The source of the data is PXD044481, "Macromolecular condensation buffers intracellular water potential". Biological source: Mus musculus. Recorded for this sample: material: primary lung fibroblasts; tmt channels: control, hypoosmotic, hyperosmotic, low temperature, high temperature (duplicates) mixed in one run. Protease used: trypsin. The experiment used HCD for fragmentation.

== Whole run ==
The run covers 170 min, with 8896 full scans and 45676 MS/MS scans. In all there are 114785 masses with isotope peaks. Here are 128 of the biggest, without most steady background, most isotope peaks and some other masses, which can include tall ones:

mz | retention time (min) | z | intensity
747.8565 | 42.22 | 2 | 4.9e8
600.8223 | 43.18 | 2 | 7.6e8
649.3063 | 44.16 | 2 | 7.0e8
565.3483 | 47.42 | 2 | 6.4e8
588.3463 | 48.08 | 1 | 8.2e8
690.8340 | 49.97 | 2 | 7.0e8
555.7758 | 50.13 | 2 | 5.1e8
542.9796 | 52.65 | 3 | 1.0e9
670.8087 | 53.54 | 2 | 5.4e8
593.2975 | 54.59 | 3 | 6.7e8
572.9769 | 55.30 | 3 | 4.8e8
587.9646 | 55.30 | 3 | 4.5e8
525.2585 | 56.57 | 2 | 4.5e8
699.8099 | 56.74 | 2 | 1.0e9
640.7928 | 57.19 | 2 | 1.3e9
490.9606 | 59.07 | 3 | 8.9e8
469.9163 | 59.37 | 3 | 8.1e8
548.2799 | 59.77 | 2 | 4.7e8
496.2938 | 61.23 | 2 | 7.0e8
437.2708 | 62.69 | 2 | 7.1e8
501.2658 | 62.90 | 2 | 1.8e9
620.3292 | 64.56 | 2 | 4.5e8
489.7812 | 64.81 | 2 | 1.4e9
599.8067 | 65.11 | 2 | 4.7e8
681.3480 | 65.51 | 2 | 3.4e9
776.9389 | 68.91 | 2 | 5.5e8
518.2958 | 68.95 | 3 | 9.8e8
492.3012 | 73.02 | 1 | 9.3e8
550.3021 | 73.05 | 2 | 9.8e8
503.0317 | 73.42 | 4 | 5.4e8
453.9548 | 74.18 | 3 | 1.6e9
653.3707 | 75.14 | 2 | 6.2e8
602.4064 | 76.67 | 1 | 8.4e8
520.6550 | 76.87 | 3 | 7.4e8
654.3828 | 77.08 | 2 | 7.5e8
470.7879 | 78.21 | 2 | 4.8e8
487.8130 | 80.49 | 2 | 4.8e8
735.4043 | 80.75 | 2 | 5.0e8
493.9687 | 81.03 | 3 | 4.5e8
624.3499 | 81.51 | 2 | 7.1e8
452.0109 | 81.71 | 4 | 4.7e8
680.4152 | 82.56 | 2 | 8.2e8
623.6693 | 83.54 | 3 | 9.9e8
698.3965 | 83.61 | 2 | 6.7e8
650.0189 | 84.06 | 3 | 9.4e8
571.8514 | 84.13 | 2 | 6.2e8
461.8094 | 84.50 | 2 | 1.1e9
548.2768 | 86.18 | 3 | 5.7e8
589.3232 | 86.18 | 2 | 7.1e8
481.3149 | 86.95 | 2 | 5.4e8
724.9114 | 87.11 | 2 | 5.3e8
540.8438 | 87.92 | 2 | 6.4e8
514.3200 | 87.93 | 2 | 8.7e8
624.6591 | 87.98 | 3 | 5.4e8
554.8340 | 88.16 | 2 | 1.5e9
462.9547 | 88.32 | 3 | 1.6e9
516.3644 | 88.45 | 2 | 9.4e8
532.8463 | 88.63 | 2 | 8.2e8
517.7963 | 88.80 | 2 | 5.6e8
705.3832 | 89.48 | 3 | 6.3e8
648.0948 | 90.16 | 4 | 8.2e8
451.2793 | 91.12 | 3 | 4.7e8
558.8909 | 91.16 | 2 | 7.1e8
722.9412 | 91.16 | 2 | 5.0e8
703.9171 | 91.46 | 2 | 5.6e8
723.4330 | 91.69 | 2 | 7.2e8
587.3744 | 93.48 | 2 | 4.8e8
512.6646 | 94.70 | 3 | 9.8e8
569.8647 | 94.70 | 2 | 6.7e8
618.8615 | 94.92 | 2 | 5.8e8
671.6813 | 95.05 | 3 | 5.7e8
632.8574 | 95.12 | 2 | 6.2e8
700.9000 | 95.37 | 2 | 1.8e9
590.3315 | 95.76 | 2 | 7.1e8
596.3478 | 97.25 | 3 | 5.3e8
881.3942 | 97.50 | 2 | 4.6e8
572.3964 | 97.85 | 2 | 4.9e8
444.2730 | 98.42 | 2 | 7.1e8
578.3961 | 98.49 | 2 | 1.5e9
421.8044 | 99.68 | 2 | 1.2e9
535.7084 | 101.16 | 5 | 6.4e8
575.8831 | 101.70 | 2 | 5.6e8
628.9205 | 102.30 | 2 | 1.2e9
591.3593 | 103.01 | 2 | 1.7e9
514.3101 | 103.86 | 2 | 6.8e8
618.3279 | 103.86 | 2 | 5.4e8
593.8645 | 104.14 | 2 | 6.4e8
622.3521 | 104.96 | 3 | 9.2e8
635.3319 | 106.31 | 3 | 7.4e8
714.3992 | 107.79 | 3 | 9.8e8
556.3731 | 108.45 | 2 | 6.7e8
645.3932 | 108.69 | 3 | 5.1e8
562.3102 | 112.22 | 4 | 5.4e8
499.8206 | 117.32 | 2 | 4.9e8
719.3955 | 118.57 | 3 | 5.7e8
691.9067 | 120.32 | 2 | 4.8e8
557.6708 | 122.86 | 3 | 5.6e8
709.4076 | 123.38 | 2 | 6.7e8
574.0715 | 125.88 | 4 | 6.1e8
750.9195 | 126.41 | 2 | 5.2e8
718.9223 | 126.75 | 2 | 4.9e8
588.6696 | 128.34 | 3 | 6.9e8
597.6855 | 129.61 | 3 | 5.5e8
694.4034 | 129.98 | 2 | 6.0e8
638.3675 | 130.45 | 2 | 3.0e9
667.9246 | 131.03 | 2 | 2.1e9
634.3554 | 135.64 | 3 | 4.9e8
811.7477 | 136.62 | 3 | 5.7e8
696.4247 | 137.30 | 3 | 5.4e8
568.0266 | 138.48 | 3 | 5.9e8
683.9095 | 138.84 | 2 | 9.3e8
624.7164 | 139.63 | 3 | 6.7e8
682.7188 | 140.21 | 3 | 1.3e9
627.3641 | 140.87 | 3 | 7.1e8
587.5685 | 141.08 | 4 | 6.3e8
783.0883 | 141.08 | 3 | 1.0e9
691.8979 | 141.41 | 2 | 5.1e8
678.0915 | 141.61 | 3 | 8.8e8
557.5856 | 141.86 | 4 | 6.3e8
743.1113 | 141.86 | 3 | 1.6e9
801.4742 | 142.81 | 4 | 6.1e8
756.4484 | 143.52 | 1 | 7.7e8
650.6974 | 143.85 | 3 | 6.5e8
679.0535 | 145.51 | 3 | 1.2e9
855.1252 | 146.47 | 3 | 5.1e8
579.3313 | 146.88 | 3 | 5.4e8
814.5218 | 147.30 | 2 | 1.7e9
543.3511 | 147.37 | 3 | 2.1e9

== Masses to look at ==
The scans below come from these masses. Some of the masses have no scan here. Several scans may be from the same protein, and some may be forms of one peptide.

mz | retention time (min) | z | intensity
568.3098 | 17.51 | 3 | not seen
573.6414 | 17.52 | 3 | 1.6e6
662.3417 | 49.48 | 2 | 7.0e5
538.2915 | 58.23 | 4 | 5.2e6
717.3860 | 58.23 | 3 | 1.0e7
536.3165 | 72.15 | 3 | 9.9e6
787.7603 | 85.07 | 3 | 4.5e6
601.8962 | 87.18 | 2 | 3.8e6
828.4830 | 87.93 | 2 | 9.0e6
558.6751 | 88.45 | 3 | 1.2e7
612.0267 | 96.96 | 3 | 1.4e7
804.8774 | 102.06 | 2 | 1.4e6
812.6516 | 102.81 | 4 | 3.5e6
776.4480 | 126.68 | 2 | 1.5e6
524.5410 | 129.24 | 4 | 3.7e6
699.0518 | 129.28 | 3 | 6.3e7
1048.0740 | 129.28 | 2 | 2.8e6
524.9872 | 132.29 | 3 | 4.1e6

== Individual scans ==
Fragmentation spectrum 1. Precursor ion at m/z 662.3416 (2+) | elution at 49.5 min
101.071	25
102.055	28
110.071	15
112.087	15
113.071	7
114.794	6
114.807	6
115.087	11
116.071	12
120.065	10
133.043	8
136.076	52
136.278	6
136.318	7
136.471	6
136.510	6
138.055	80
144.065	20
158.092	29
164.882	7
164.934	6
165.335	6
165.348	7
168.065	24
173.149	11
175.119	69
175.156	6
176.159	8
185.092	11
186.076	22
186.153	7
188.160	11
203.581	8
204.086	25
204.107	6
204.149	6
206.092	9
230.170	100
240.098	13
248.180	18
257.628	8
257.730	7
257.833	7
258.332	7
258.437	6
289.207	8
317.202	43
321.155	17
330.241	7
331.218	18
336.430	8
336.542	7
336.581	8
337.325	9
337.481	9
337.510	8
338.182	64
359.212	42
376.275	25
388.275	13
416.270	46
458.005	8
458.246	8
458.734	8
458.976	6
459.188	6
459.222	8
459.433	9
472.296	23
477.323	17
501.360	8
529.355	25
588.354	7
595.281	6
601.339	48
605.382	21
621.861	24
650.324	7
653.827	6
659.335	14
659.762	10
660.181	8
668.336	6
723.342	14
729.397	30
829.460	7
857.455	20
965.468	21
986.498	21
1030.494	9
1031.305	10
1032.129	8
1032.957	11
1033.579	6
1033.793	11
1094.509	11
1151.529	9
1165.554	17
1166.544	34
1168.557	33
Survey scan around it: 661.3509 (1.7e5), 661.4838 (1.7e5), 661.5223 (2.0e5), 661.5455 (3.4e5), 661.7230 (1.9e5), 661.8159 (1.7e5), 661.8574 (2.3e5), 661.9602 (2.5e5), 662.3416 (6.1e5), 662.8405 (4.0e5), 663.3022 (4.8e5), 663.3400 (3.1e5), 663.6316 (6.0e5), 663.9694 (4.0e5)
Fragment assignments: {"175.119": "y1+", "338.182": "y2+", "595.281": "y4+", "723.342": "y5+", "965.468": "y7+", "359.212": "b1+", "472.296": "b2+", "601.339": "b3+", "729.397": "b4+", "857.455": "b5+", "986.498": "b6+", "158.092": "y1-NH3+", "321.155": "y2-NH3+", "331.218": "a1+", "829.460": "a5+", "653.827": "parent-NH3++", "101.071": "imm. Q", "102.055": "imm. E", "112.087": "imm. R-NH3", "136.076": "imm. Y", "230.170": "cleaved tag"}
Best match: [TMT6plex]-ELEQQEYR (99%)
Protein: Dynein axonemal assembly factor 9 (Dnaaf9, Q7TT23)

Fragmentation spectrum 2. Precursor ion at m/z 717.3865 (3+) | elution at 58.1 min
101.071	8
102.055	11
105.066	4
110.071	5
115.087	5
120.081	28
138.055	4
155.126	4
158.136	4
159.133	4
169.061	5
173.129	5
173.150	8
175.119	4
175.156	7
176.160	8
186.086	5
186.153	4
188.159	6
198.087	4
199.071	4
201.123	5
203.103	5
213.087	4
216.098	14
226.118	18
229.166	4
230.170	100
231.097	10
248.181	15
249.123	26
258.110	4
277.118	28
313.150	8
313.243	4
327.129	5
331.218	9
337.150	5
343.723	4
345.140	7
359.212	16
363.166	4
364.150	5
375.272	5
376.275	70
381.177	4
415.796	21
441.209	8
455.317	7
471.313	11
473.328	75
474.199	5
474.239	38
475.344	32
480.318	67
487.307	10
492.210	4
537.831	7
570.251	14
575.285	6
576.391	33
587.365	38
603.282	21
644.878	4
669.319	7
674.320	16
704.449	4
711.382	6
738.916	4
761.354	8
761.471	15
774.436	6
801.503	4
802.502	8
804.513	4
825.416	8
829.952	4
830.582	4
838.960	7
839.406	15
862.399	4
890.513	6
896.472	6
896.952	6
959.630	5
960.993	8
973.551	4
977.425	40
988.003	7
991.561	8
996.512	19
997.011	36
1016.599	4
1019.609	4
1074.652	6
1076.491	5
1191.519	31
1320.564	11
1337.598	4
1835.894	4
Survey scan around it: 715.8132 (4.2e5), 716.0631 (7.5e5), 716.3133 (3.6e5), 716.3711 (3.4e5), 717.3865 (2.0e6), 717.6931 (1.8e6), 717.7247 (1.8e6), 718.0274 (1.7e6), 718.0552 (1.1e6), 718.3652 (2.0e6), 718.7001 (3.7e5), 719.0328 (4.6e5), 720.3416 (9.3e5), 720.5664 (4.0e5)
Fragment assignments: {"376.275": "y1+", "473.328": "y2+", "830.582": "y3+", "415.796": "y3++", "959.630": "y4+", "480.318": "y4++", "1074.652": "y5+", "537.831": "y5++", "587.365": "y6++", "644.878": "y7++", "738.916": "y9++", "774.436": "y10++", "838.960": "y11++", "896.472": "y12++", "359.212": "b1+", "474.239": "b2+", "603.282": "b3+", "674.320": "b4+", "761.354": "b5+", "862.399": "b6+", "977.425": "b7+", "1076.491": "b8+", "1191.519": "b9+", "1320.564": "b10+", "839.406": "b11++", "455.317": "y2-H2O+", "471.313": "y4-H2O++", "829.952": "y11-H2O++", "331.218": "a1+", "575.285": "a3+", "711.382": "parent-H2O+++", "487.307": "int. EK[TMT6plex]", "102.055": "imm. E", "230.170": "cleaved tag"}
Best match: [TMT6plex]-EDEASTDVDEK[TMT6plex]PK[TMT6plex] (99%)
Protein: Monocarboxylate transporter 1 (Slc16a1, P53986)

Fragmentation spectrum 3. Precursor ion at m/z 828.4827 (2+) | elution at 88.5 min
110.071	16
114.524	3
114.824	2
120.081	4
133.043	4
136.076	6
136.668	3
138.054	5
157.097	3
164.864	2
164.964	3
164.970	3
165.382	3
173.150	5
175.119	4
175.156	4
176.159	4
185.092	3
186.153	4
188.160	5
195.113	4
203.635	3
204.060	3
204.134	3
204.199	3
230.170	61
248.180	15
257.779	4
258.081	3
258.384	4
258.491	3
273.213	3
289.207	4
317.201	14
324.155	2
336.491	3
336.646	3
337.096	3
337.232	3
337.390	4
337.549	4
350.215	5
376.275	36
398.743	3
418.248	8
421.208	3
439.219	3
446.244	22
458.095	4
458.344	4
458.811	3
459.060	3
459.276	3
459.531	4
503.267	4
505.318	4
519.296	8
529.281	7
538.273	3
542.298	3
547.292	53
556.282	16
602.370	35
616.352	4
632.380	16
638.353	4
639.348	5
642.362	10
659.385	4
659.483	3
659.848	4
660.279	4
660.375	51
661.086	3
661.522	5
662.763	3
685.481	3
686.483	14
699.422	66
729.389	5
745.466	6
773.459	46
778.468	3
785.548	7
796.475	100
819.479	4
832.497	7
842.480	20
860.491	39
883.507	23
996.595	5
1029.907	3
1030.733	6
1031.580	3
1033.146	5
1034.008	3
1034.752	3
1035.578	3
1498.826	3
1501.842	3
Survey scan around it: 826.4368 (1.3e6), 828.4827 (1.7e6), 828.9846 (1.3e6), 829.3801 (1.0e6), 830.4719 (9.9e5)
Fragment assignments: {"376.275": "y1+", "505.318": "y2+", "602.370": "y3+", "699.422": "y4+", "796.475": "y5+", "398.743": "y5++", "883.507": "y6+", "996.595": "y7+", "317.201": "b1+", "446.244": "b2+", "547.292": "b3+", "660.375": "b4+", "773.459": "b5+", "860.491": "b6+", "778.468": "y5-H2O+", "529.281": "b3-H2O+", "642.362": "b4-H2O+", "842.480": "b6-H2O+", "289.207": "a1+", "418.248": "a2+", "519.296": "a3+", "632.380": "a4+", "745.466": "a5+", "832.497": "a6+", "819.479": "parent-H2O++", "157.097": "int. SP-CO", "185.092": "int. SP", "195.113": "int. PP", "324.155": "int. PPE", "421.208": "int. PPPE", "230.170": "cleaved tag"}
Best match: [TMT6plex]-SETILSPPPEK[TMT6plex] (99%)
Protein: Core histone macro-H2A.2 (Macroh2a2, Q8CCK0)

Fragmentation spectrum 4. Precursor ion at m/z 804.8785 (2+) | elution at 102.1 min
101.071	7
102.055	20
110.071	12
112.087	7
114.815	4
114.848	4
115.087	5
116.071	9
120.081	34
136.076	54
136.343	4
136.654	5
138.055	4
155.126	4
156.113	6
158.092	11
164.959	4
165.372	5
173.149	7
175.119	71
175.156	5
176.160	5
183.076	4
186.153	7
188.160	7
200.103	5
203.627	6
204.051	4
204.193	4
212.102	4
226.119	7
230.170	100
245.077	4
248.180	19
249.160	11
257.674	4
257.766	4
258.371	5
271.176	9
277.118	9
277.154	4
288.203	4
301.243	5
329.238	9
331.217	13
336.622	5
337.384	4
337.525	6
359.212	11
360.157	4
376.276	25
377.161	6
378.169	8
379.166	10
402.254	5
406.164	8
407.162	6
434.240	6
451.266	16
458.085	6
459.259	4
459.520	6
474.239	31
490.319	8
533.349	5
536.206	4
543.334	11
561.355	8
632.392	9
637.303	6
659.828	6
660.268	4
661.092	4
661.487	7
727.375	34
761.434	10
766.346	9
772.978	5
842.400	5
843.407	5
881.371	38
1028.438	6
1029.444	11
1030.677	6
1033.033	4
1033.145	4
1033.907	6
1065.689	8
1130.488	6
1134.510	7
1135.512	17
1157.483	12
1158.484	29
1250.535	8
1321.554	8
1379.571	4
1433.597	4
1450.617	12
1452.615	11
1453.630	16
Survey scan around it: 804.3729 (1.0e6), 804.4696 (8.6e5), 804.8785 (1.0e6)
Fragment assignments: {"175.119": "y1+", "288.203": "y2+", "451.266": "y3+", "727.375": "y5+", "842.400": "y6+", "1134.510": "y8+", "359.212": "b1+", "474.239": "b2+", "637.303": "b3+", "766.346": "b4+", "881.371": "b5+", "1028.438": "b6+", "1157.483": "b7+", "158.092": "y1-NH3+", "271.176": "y2-NH3+", "434.240": "y3-NH3+", "331.217": "a1+", "102.055": "imm. E", "112.087": "imm. R-NH3", "120.081": "imm. F", "136.076": "imm. Y", "230.170": "cleaved tag", "843.407": "y6+ M+1", "1029.444": "b6+ M+1", "1135.512": "y8+ M+1", "1158.484": "b7+ M+1"}
Best match: [TMT6plex]-EDYEDFEYIR via the M+1 peak (99%)
Protein: Adipocyte enhancer-binding protein 1 (Aebp1, Q640N1)

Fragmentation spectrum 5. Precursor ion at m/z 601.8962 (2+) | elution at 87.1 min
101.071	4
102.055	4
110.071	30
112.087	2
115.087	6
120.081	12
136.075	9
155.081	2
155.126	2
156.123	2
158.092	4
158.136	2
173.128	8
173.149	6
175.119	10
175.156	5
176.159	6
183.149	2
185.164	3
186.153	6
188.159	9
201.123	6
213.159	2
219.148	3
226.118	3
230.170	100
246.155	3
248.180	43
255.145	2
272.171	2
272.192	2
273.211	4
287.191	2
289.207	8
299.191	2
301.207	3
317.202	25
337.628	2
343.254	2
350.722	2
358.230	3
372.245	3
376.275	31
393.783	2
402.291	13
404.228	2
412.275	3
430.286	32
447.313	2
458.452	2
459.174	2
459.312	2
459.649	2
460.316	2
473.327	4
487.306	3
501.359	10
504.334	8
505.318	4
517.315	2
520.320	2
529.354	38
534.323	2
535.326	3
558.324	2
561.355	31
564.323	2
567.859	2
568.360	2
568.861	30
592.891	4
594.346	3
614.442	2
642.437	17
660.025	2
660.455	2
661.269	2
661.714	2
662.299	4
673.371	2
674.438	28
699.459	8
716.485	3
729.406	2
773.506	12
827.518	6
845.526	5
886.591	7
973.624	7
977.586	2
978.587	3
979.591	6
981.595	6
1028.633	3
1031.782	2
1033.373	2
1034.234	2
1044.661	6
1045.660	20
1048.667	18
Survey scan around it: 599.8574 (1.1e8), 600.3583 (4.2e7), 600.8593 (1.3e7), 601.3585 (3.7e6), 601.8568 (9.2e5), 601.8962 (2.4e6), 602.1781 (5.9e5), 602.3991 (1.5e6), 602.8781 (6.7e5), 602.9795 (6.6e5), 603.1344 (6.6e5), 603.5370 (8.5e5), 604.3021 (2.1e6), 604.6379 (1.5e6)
Fragment assignments: {"376.275": "y1+", "504.334": "y2+", "561.355": "y3+", "674.438": "y4+", "773.506": "y5+", "886.591": "y6+", "317.202": "b1+", "430.286": "b2+", "529.354": "b3+", "642.437": "b4+", "699.459": "b5+", "827.518": "b6+", "487.306": "y2-NH3+", "412.275": "b2-H2O+", "289.207": "a1+", "402.291": "a2+", "501.359": "a3+", "614.442": "a4+", "592.891": "parent-H2O++", "101.071": "imm. Q", "230.170": "cleaved tag"}
Best match: [TMT6plex]-SLVLGQK[TMT6plex] (99%)
Protein: Core histone macro-H2A.2 (Macroh2a2, Q8CCK0) (or a close relative)

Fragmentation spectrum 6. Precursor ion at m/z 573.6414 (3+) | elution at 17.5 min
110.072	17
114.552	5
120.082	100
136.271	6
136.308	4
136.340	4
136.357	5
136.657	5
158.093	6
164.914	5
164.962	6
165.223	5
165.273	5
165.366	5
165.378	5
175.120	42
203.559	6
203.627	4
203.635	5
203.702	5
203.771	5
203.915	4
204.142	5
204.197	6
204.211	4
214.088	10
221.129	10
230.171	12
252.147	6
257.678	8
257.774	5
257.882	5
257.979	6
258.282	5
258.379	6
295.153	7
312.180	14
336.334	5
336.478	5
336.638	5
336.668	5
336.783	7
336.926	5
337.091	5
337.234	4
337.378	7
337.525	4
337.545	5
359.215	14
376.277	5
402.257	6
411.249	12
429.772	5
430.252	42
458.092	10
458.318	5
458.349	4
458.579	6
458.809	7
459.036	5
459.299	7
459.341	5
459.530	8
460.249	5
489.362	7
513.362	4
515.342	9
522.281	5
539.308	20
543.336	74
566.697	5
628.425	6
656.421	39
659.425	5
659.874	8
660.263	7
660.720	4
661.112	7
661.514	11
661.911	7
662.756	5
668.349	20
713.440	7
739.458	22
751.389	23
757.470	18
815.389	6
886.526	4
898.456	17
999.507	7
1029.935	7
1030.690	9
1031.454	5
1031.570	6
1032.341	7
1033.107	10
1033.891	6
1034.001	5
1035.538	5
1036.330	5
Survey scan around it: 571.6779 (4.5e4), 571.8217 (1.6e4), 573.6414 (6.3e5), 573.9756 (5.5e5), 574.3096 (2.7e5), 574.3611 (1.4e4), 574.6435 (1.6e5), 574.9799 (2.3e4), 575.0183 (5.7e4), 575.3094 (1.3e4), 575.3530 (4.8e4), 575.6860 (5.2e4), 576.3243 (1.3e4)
Fragment assignments: {"175.120": "y1+", "312.180": "y2+", "411.249": "y3+", "539.308": "y4+", "668.349": "y5+", "815.389": "y6+", "359.215": "b1+", "430.252": "b2+", "543.336": "b3+", "656.421": "b4+", "757.470": "b5+", "158.093": "y1-NH3+", "295.153": "y2-NH3+", "522.281": "y4-NH3+", "751.389": "y6-CH4SO+", "898.456": "y7-CH4SO+", "999.507": "y8-CH4SO+", "739.458": "b5-H2O+", "886.526": "b6-H2O+", "402.257": "a2+", "515.342": "a3+", "628.425": "a4+", "110.072": "imm. H", "120.082": "imm. F", "230.171": "cleaved tag"}
Best match: [TMT6plex]-EALLTFM[Oxidation]EQVHR (99%)
Protein: Adipocyte enhancer-binding protein 1 (Aebp1, Q640N1)

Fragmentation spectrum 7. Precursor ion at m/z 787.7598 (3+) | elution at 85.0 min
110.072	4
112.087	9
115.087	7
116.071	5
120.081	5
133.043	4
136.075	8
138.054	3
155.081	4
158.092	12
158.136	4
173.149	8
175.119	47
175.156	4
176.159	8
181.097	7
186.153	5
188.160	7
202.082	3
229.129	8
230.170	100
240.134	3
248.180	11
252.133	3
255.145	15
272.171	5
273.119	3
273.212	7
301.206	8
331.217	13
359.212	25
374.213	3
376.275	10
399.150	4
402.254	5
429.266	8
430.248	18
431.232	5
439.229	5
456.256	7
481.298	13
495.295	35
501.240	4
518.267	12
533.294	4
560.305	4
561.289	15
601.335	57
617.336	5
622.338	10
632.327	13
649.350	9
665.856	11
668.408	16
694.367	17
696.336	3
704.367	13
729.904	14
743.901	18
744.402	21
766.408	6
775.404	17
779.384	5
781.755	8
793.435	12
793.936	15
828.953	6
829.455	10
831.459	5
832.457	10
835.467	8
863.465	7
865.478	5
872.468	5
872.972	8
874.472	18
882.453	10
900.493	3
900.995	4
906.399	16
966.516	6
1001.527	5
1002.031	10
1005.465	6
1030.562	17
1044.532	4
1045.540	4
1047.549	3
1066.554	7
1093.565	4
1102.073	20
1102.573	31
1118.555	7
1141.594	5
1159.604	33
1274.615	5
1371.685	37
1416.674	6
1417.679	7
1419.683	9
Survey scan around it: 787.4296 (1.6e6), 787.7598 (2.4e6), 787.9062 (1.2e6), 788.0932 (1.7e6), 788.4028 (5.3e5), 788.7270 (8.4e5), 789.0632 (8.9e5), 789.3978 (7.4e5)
Fragment assignments: {"175.119": "y1+", "374.213": "y4+", "431.232": "y5+", "518.267": "y6+", "617.336": "y7+", "704.367": "y8+", "775.404": "y9+", "874.472": "y10+", "1030.562": "y12+", "1159.604": "y13+", "1371.685": "y15+", "900.493": "y17++", "1001.527": "y19++", "359.212": "b1+", "430.248": "b2+", "561.289": "b3+", "632.327": "b4+", "495.295": "b5++", "601.335": "b7++", "665.856": "b8++", "694.367": "b9++", "743.901": "b10++", "793.435": "b11++", "828.953": "b12++", "872.468": "b13++", "158.092": "y1-NH3+", "229.129": "y2-NH3+", "501.240": "y6-NH3+", "1141.594": "y13-H2O+", "863.465": "b13-H2O++", "331.217": "a1+", "402.254": "a2+", "533.294": "a3+", "781.755": "parent-NH3+++", "202.082": "int. SGG", "273.119": "int. SGGA", "399.150": "int. PDEG", "112.087": "imm. R-NH3", "230.170": "cleaved tag", "744.402": "b10++ M+1", "793.936": "b11++ M+1", "829.455": "b12++ M+1", "872.972": "b13++ M+1", "900.995": "y17++ M+1", "1002.031": "y19++ M+1"}
Best match: [TMT6plex]-EAMAK[TMT6plex]PDEGVVASVSGGAAR via the M+1 peak (99%)
Protein: MKIAA4127 protein (Bltp3a, Q570Z6)

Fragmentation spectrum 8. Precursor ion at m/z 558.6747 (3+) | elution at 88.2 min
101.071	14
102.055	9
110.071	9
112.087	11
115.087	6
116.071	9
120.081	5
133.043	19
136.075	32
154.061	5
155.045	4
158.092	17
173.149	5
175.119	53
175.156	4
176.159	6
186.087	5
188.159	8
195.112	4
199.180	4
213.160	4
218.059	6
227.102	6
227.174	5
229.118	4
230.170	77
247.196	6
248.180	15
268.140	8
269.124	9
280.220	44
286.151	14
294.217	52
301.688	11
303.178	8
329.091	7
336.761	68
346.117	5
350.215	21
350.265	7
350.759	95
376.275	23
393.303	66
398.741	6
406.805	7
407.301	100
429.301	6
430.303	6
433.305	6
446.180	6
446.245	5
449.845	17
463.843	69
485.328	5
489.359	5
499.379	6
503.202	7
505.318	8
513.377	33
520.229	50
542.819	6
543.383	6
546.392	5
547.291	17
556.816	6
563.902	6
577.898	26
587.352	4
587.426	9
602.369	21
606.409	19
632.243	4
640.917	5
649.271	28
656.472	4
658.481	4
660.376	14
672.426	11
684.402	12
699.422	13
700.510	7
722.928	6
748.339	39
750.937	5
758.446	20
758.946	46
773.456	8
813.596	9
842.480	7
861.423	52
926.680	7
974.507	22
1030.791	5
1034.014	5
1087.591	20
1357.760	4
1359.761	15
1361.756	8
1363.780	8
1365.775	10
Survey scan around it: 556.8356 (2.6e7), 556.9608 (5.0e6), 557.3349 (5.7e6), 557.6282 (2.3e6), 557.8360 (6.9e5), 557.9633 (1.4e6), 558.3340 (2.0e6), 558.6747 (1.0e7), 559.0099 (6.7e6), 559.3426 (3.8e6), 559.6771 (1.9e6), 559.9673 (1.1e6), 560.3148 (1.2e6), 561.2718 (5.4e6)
Fragment assignments: {"175.119": "y1+", "303.178": "y2+", "520.229": "y4+", "649.271": "y5+", "748.339": "y6+", "861.423": "y7+", "974.507": "y8+", "1087.591": "y9+", "587.426": "b1+", "294.217": "b1++", "700.510": "b2+", "350.759": "b2++", "813.596": "b3+", "407.301": "b3++", "926.680": "b4+", "463.843": "b4++", "513.377": "b5++", "577.898": "b6++", "606.409": "b7++", "158.092": "y1-NH3+", "286.151": "y2-NH3+", "446.180": "y3-NH3+", "503.202": "y4-NH3+", "632.243": "y5-NH3+", "199.180": "int. LI-CO", "213.160": "int. IV", "218.059": "int. GC[Carbamidomethyl]", "227.174": "int. LI", "229.118": "int. VE", "346.117": "int. GC[Carbamidomethyl]Q", "101.071": "imm. Q", "102.055": "imm. E", "112.087": "imm. R-NH3", "133.043": "imm. C(cam)", "230.170": "cleaved tag"}
Best match: [TMT6plex]-K[TMT6plex]LIIVEGC[Carbamidomethyl]QR (99%)
Protein: Sodium/potassium-transporting ATPase subunit alpha-1 (Atp1a1, Q8VDN2) (or a close relative)

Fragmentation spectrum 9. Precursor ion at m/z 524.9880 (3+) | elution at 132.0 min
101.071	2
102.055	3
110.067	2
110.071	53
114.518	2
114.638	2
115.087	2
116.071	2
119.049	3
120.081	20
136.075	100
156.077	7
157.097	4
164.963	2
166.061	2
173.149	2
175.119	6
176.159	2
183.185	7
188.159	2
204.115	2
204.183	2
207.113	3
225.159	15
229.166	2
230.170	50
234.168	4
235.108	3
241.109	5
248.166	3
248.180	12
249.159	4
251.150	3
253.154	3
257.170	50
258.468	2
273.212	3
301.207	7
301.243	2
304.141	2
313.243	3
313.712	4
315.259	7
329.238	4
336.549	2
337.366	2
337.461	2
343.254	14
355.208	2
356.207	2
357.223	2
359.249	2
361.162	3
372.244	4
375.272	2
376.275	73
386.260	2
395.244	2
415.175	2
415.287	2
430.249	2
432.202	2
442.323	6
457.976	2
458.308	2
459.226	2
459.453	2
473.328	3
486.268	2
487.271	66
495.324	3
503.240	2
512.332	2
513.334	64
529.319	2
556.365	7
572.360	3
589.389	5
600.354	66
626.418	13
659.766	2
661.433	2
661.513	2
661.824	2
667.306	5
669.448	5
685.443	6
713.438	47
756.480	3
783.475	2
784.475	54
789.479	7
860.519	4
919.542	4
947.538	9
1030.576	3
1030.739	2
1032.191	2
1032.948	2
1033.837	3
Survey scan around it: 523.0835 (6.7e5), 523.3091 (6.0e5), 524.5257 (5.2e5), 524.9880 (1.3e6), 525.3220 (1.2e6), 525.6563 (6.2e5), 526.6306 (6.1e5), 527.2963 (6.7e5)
Fragment assignments: {"376.275": "y1+", "513.334": "y2+", "257.170": "y2++", "626.418": "y3+", "313.712": "y3++", "789.479": "y4+", "395.244": "y4++", "860.519": "y5+", "301.207": "b1+", "372.244": "b2+", "487.271": "b3+", "600.354": "b4+", "713.438": "b5+", "784.475": "b6+", "947.538": "b7+", "359.249": "y1-NH3+", "495.324": "y2-H2O+", "273.212": "a1+", "572.360": "a4+", "685.443": "a5+", "756.480": "a6+", "919.542": "a7+", "207.113": "int. AY-CO", "235.108": "int. AY", "251.150": "int. IH", "110.071": "imm. H", "136.075": "imm. Y", "230.170": "cleaved tag"}
Best match: [TMT6plex]-AADLLAYIHK[TMT6plex] (99%)
Protein: Transient receptor potential cation channel subfamily M member 7 (Trpm7, Q923J1)

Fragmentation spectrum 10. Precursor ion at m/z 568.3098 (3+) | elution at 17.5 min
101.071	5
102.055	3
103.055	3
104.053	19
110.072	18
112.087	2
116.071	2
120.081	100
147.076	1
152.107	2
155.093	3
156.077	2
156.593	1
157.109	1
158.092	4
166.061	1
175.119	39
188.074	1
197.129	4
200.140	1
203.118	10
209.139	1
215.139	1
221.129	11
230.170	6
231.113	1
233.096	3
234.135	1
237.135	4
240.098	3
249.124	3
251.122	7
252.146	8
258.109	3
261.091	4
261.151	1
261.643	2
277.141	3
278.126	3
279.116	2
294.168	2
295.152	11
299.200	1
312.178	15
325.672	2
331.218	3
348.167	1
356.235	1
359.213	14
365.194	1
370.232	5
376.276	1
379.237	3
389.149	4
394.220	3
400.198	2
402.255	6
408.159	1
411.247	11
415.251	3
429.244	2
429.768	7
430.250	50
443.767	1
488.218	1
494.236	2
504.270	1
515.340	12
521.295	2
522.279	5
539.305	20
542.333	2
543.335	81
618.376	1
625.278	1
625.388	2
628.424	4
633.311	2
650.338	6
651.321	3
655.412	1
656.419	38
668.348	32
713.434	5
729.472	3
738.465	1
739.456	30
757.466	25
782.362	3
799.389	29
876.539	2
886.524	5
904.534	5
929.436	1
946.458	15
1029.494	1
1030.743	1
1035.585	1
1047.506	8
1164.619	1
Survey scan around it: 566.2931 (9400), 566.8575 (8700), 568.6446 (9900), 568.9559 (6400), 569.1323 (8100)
Relative to scan 6, the neutral mass is about 15.99 Da lighter. Shared peaks include that scan's b3+, b4+, b5+, y1+, y2+, y3+, y4+ and y5+. Moved by the same mass: scan 6's y6+ to 799.389.
Fragment assignments: {"175.119": "y1+", "312.178": "y2+", "156.593": "y2++", "411.247": "y3+", "539.305": "y4+", "668.348": "y5+", "799.389": "y6+", "400.198": "y6++", "946.458": "y7+", "1047.506": "y8+", "359.213": "b1+", "430.250": "b2+", "543.335": "b3+", "656.419": "b4+", "757.466": "b5+", "904.534": "b6+", "1035.585": "b7+", "1164.619": "b8+", "157.109": "y1-H2O+", "158.092": "y1-NH3+", "294.168": "y2-H2O+", "295.152": "y2-NH3+", "394.220": "y3-NH3+", "521.295": "y4-H2O+", "522.279": "y4-NH3+", "261.643": "y4-NH3++", "650.338": "y5-H2O+", "651.321": "y5-NH3+", "325.672": "y5-H2O++", "782.362": "y6-NH3+", "929.436": "y7-NH3+", "1029.494": "y8-H2O+", "739.456": "b5-H2O+", "886.524": "b6-H2O+", "331.218": "a1+", "402.255": "a2+", "515.340": "a3+", "628.424": "a4+", "729.472": "a5+", "876.539": "a6+", "197.129": "int. LT-H2O", "209.139": "int. VH-CO", "215.139": "int. LT", "221.129": "int. TF-CO", "231.113": "int. TF-H2O", "233.096": "int. ME-CO", "237.135": "int. VH", "240.098": "int. EQ-H2O", "249.124": "int. TF", "251.122": "int. FM-CO", "258.109": "int. EQ", "261.091": "int. ME", "279.116": "int. FM", "365.194": "int. QVH", "389.149": "int. MEQ", "408.159": "int. FME", "488.218": "int. MEQV", "494.236": "int. EQVH", "101.071": "imm. Q", "102.055": "imm. E", "104.053": "imm. M", "110.072": "imm. H", "112.087": "imm. R-NH3", "120.081": "imm. F", "230.170": "cleaved tag"}
Best match: [TMT6plex]-EALLTFMEQVHR (99%)
Protein: Adipocyte enhancer-binding protein 1 (Aebp1, Q640N1)

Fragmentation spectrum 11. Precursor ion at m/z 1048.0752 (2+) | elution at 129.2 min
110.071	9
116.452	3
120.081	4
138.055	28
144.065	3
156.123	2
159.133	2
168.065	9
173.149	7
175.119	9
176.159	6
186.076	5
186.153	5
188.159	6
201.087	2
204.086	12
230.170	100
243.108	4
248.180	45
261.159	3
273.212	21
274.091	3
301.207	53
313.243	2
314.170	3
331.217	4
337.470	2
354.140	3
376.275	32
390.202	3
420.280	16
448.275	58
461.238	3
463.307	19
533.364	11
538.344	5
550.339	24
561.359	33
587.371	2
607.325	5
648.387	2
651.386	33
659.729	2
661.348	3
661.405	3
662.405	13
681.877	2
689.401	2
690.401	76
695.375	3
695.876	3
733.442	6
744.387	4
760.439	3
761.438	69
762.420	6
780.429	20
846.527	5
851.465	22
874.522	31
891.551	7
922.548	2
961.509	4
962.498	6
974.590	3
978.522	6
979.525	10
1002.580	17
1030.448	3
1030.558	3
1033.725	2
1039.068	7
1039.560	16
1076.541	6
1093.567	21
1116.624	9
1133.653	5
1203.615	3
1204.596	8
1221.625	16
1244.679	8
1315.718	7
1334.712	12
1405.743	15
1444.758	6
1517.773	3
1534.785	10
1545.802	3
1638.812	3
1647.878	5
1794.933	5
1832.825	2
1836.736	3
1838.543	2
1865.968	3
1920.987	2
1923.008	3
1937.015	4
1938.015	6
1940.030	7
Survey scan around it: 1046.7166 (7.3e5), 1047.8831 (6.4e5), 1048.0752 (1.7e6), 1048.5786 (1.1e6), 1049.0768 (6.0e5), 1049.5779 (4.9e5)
Fragment assignments: {"376.275": "y1+", "463.307": "y2+", "550.339": "y3+", "651.386": "y4+", "780.429": "y5+", "851.465": "y6+", "979.525": "y7+", "1093.567": "y8+", "1221.625": "y9+", "1334.712": "y10+", "1405.743": "y11+", "1534.785": "y12+", "1647.878": "y13+", "1794.933": "y14+", "301.207": "b1+", "448.275": "b2+", "561.359": "b3+", "690.401": "b4+", "761.438": "b5+", "874.522": "b6+", "1002.580": "b7+", "1116.624": "b8+", "1244.679": "b9+", "1315.718": "b10+", "1444.758": "b11+", "1545.802": "b12+", "762.420": "y5-H2O+", "961.509": "y7-H2O+", "962.498": "y7-NH3+", "1076.541": "y8-NH3+", "1203.615": "y9-H2O+", "1204.596": "y9-NH3+", "1517.773": "y12-NH3+", "273.212": "a1+", "420.280": "a2+", "533.364": "a3+", "662.405": "a4+", "733.442": "a5+", "846.527": "a6+", "974.590": "a7+", "1039.068": "parent-H2O++", "1039.560": "parent-NH3++", "201.087": "int. EA", "243.108": "int. QN", "261.159": "int. FL", "314.170": "int. LEA", "390.202": "int. FLE", "461.238": "int. FLEA", "120.081": "imm. F", "230.170": "cleaved tag"}
Best match: [TMT6plex]-AFLEALQNQAETSSK[TMT6plex] (99%)
Protein: Heat shock protein 75 kDa, mitochondrial (Trap1, Q9CQN1)

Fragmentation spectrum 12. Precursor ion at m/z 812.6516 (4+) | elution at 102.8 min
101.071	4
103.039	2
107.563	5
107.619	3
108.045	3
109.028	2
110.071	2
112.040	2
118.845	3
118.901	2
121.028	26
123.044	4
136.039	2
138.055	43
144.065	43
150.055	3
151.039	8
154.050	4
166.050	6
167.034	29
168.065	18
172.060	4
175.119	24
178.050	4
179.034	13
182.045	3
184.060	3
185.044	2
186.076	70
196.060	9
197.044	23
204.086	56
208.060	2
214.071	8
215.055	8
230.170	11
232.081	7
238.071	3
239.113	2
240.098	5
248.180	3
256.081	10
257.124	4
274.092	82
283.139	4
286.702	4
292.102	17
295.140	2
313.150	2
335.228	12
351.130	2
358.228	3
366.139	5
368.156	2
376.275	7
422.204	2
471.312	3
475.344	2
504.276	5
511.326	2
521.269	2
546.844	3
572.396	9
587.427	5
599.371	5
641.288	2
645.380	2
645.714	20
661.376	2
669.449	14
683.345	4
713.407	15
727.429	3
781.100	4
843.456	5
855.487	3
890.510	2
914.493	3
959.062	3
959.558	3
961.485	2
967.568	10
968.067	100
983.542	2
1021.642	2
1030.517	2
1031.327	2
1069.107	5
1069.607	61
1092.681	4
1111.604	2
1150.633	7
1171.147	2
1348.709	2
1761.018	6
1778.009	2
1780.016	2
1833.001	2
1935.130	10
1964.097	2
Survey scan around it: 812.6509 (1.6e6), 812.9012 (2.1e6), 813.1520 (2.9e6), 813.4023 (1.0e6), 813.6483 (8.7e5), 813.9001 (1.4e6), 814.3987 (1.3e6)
Fragment assignments: {"175.119": "y1+", "504.276": "y4+", "843.456": "y7+", "914.493": "y8+", "1348.709": "y12+", "587.427": "b1+", "1021.642": "b5+", "511.326": "b5++", "1092.681": "b6+", "546.844": "b6++", "1761.018": "b12+", "138.055": "oxonium HexNAc fragment", "144.065": "oxonium HexNAc fragment", "168.065": "oxonium HexNAc-2H2O", "186.076": "oxonium HexNAc-H2O", "204.086": "oxonium HexNAc", "274.092": "oxonium NeuAc-H2O", "292.102": "oxonium NeuAc", "366.139": "oxonium HexHexNAc", "645.714": "Y0+++", "713.407": "Y1+++", "968.067": "Y0++", "1069.607": "Y1++", "1935.130": "Y0+", "230.170": "cleaved tag"}
Best match: [TMT6plex]-K[TMT6plex]FSTVAPLETLDR + O-linked sugar of composition HexNAc2Hex2NeuAc2 (+1312.455 Da) (site open) (90%)
Protein: Adipocyte enhancer-binding protein 1 (Aebp1, Q640N1)

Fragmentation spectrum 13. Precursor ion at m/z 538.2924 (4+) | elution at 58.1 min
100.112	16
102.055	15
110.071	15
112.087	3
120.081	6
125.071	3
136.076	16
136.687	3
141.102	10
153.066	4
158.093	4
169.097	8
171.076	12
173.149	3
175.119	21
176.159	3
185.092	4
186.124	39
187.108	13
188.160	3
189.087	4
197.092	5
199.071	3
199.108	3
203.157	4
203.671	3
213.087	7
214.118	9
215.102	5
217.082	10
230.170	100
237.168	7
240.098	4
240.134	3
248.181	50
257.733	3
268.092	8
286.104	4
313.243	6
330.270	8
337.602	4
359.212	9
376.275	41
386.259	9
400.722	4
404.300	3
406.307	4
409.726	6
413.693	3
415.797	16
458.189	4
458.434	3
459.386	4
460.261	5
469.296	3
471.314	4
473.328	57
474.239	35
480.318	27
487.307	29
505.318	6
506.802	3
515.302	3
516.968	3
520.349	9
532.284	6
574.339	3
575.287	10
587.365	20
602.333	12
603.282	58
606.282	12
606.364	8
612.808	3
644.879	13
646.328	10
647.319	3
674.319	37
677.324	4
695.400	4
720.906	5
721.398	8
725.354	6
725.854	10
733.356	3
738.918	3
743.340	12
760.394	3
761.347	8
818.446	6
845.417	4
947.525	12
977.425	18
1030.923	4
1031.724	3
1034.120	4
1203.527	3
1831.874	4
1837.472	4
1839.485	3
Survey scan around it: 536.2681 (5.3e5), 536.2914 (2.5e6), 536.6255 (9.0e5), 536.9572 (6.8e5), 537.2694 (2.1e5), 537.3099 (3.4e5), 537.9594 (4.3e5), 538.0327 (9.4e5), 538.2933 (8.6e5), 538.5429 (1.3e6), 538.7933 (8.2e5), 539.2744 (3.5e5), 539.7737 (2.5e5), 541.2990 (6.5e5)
The same neutral mass as scan 2, at another charge and at about the same time. Recurring here: scan 2's b7+, y1+, y2+, y3++, y4++, y6++, y7++ and y9++.
Fragment assignments: {"376.275": "y1+", "473.328": "y2+", "237.168": "y2++", "415.797": "y3++", "480.318": "y4++", "587.365": "y6++", "644.879": "y7++", "695.400": "y8++", "738.918": "y9++", "359.212": "b1+", "474.239": "b2+", "603.282": "b3+", "674.319": "b4+", "761.347": "b5+", "977.425": "b7+", "471.314": "y4-H2O++", "743.340": "b5-H2O+", "575.287": "a3+", "646.328": "a4+", "733.356": "a5+", "602.333": "int. DEK[TMT6plex]", "102.055": "imm. E", "230.170": "cleaved tag"}
Best match: [TMT6plex]-EDEASTDVDEK[TMT6plex]PK[TMT6plex] (99%)
Protein: Monocarboxylate transporter 1 (Slc16a1, P53986)

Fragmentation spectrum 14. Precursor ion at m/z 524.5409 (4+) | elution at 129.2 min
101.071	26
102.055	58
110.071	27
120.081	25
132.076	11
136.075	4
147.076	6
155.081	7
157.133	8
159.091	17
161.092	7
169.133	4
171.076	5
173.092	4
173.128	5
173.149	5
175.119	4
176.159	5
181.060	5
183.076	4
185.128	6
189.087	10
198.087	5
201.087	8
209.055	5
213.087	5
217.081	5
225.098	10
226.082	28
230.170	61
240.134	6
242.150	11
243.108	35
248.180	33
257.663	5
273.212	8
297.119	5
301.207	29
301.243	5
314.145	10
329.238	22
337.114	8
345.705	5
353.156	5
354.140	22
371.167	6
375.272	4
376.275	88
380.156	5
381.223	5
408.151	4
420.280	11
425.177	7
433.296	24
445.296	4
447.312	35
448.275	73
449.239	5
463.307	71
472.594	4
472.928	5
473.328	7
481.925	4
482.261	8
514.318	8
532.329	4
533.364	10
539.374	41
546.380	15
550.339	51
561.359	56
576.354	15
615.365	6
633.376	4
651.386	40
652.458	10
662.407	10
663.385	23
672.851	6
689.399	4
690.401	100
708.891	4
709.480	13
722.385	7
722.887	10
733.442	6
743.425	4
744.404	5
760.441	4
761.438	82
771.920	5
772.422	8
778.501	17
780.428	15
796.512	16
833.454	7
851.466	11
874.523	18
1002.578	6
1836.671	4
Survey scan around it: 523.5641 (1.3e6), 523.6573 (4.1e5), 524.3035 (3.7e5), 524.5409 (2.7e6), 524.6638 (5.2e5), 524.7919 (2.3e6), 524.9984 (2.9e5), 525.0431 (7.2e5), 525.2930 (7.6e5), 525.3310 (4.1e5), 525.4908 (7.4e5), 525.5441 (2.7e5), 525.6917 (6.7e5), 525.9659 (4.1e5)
Same neutral mass as scan 11, in a different charge state and at about the same time. Shared peaks include scan 11's b6+, b7+, y1+, y2+, y3+, y4+, y5+ and y6+.
Fragment assignments: {"376.275": "y1+", "463.307": "y2+", "550.339": "y3+", "651.386": "y4+", "780.428": "y5+", "851.466": "y6+", "301.207": "b1+", "448.275": "b2+", "561.359": "b3+", "690.401": "b4+", "761.438": "b5+", "874.523": "b6+", "1002.578": "b7+", "445.296": "y2-H2O+", "532.329": "y3-H2O+", "633.376": "y4-H2O+", "833.454": "y6-H2O+", "743.425": "b5-H2O+", "273.212": "a1+", "420.280": "a2+", "533.364": "a3+", "662.407": "a4+", "733.442": "a5+", "157.133": "int. AL-CO", "161.092": "int. TS-CO", "171.076": "int. TS-H2O", "173.092": "int. EA-CO", "183.076": "int. EA-H2O", "185.128": "int. AL", "189.087": "int. TS", "201.087": "int. EA", "242.150": "int. LQ", "243.108": "int. QN", "314.145": "int. NQA", "371.167": "int. QNQ", "101.071": "imm. Q", "102.055": "imm. E", "120.081": "imm. F", "230.170": "cleaved tag"}
Best match: [TMT6plex]-AFLEALQNQAETSSK[TMT6plex] (99%)
Protein: Heat shock protein 75 kDa, mitochondrial (Trap1, Q9CQN1)
Looks chimeric with: [TMT6plex]-VPLIGSLSEAK[TMT6plex] [z=3] - y2+ 447.312, b3+ 539.374, y3+ 576.354, b4+ 652.458, y4+ 663.385, b5+ 709.480, b6+ 796.512

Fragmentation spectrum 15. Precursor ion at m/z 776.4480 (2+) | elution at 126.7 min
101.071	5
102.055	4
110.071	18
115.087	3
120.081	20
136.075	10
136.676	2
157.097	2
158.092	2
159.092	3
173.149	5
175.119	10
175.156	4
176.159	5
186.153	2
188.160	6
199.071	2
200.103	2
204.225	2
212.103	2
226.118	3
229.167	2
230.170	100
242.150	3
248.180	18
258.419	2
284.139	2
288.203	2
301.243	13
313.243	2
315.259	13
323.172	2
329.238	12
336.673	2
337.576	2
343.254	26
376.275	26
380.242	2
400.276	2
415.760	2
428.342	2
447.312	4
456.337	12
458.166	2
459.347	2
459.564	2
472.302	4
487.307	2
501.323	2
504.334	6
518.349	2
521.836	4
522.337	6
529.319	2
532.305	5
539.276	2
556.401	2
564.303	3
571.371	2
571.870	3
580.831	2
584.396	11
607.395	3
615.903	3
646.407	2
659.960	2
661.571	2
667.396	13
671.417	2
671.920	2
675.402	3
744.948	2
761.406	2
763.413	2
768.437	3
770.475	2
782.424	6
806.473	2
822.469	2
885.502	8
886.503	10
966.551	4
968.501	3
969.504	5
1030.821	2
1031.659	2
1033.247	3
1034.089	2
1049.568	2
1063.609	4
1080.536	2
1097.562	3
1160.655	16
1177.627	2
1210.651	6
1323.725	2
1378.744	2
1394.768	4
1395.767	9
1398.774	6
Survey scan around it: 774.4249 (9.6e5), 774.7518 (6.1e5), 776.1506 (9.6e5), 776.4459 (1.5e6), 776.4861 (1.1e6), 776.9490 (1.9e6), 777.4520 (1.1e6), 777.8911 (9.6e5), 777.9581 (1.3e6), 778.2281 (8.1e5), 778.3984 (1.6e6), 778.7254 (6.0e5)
Fragment assignments: {"376.275": "y1+", "504.334": "y2+", "667.396": "y3+", "782.424": "y4+", "968.501": "y5+", "343.254": "b1+", "456.337": "b2+", "584.396": "b3+", "770.475": "b4+", "885.502": "b5+", "487.307": "y2-NH3+", "315.259": "a1+", "428.342": "a2+", "556.401": "a3+", "101.071": "imm. Q", "136.075": "imm. Y", "159.092": "imm. W", "230.170": "cleaved tag"}
Best match: [TMT6plex]-LLQWDYQK[TMT6plex] (99%)
Protein: T-complex protein 11-like protein 2 (Tcp11l2, Q8K1H7)

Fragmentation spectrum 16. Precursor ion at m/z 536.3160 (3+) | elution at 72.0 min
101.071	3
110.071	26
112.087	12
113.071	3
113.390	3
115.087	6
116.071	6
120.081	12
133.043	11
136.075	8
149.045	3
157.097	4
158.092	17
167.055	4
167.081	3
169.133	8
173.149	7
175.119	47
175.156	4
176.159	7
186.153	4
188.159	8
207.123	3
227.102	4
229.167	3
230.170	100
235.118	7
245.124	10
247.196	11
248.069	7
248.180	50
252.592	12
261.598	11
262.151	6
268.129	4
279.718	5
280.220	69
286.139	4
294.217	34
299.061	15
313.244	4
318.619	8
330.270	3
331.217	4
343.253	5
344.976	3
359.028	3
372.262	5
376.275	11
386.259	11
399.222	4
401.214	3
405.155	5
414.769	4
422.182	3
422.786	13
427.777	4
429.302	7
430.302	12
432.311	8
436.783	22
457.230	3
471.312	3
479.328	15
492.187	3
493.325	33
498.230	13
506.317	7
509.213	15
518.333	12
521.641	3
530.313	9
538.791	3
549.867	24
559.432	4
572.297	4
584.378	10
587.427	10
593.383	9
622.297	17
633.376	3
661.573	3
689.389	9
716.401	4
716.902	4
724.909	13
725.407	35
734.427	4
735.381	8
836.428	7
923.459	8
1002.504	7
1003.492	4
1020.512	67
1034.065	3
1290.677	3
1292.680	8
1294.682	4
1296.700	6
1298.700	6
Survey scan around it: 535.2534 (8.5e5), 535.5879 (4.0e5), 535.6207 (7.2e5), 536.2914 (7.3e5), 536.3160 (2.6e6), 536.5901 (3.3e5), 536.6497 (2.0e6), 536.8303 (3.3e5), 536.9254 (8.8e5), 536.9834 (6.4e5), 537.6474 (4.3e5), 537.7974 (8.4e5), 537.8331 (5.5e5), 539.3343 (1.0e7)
Fragment assignments: {"175.119": "y1+", "262.151": "y2+", "422.182": "y3+", "509.213": "y4+", "622.297": "y5+", "735.381": "y6+", "836.428": "y7+", "923.459": "y8+", "1020.512": "y9+", "587.427": "b1+", "294.217": "b1++", "386.259": "b3++", "436.783": "b4++", "493.325": "b5++", "549.867": "b6++", "593.383": "b7++", "158.092": "y1-NH3+", "245.124": "y2-NH3+", "405.155": "y3-NH3+", "492.187": "y4-NH3+", "1002.504": "y9-H2O+", "1003.492": "y9-NH3+", "427.777": "b4-H2O++", "584.378": "b7-H2O++", "559.432": "a1+", "530.313": "parent-H2O+++", "268.129": "int. PST-H2O", "286.139": "int. PST", "399.222": "int. PSTL", "112.087": "imm. R-NH3", "133.043": "imm. C(cam)", "230.170": "cleaved tag"}
Best match: [TMT6plex]-K[TMT6plex]PSTLLSC[Carbamidomethyl]SR (99%)
Protein: MKIAA4127 protein (Bltp3a, Q570Z6)

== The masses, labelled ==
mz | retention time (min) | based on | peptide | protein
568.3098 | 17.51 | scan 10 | [TMT6plex]-EALLTFMEQVHR | Aebp1
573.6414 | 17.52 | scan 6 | [TMT6plex]-EALLTFM[Oxidation]EQVHR | Aebp1
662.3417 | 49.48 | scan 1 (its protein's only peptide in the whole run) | [TMT6plex]-ELEQQEYR | Dnaaf9 (rests on one peptide)
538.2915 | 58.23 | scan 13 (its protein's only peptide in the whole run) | [TMT6plex]-EDEASTDVDEK[TMT6plex]PK[TMT6plex] | Slc16a1 (rests on one peptide)
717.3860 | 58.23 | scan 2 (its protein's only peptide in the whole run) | [TMT6plex]-EDEASTDVDEK[TMT6plex]PK[TMT6plex] | Slc16a1 (rests on one peptide)
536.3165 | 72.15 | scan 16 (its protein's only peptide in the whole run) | [TMT6plex]-K[TMT6plex]PSTLLSC[Carbamidomethyl]SR | Bltp3a (rests on one peptide)
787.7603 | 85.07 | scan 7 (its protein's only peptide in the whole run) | [TMT6plex]-EAMAK[TMT6plex]PDEGVVASVSGGAAR via the M+1 peak | Bltp3a (rests on one peptide)
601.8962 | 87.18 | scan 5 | [TMT6plex]-SLVLGQK[TMT6plex] | Macroh2a2 (or a close relative)
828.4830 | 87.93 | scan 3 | [TMT6plex]-SETILSPPPEK[TMT6plex] | Macroh2a2
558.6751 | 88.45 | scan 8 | [TMT6plex]-K[TMT6plex]LIIVEGC[Carbamidomethyl]QR | Atp1a1 (or a close relative)
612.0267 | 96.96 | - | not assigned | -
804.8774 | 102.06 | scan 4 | [TMT6plex]-EDYEDFEYIR via the M+1 peak | Aebp1
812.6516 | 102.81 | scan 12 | [TMT6plex]-K[TMT6plex]FSTVAPLETLDR + O-linked sugar of composition HexNAc2Hex2NeuAc2 (+1312.455 Da) (site open) | Aebp1
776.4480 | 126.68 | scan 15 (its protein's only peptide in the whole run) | [TMT6plex]-LLQWDYQK[TMT6plex] | Tcp11l2 (rests on one peptide)
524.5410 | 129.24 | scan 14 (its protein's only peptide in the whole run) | [TMT6plex]-AFLEALQNQAETSSK[TMT6plex] | Trap1 (rests on one peptide)
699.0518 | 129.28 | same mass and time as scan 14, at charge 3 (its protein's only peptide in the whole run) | [TMT6plex]-AFLEALQNQAETSSK[TMT6plex] | Trap1 (rests on one peptide)
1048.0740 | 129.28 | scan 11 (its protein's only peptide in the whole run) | [TMT6plex]-AFLEALQNQAETSSK[TMT6plex] | Trap1 (rests on one peptide)
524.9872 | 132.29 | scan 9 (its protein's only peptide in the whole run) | [TMT6plex]-AADLLAYIHK[TMT6plex] | Trpm7 (rests on one peptide)

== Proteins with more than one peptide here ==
- Scans 3 and 5: 2 peptides of Core histone macro-H2A.2 (Macroh2a2, Q8CCK0). These scans cover residues 124-134 and 190-196 of its 372 residues. 1 of the peptides could also come from a close relative.
- Scans 4, 6, 10 and 12: 3 peptides of Adipocyte enhancer-binding protein 1 (Aebp1, Q640N1). These scans cover residues 166-178, 239-248 and 886-897 of its 1128 residues.
- Scans 7 and 16: 2 peptides of MKIAA4127 protein (Bltp3a, Q570Z6). These scans cover residues 566-575 and 1146-1165 of its 1510 residues.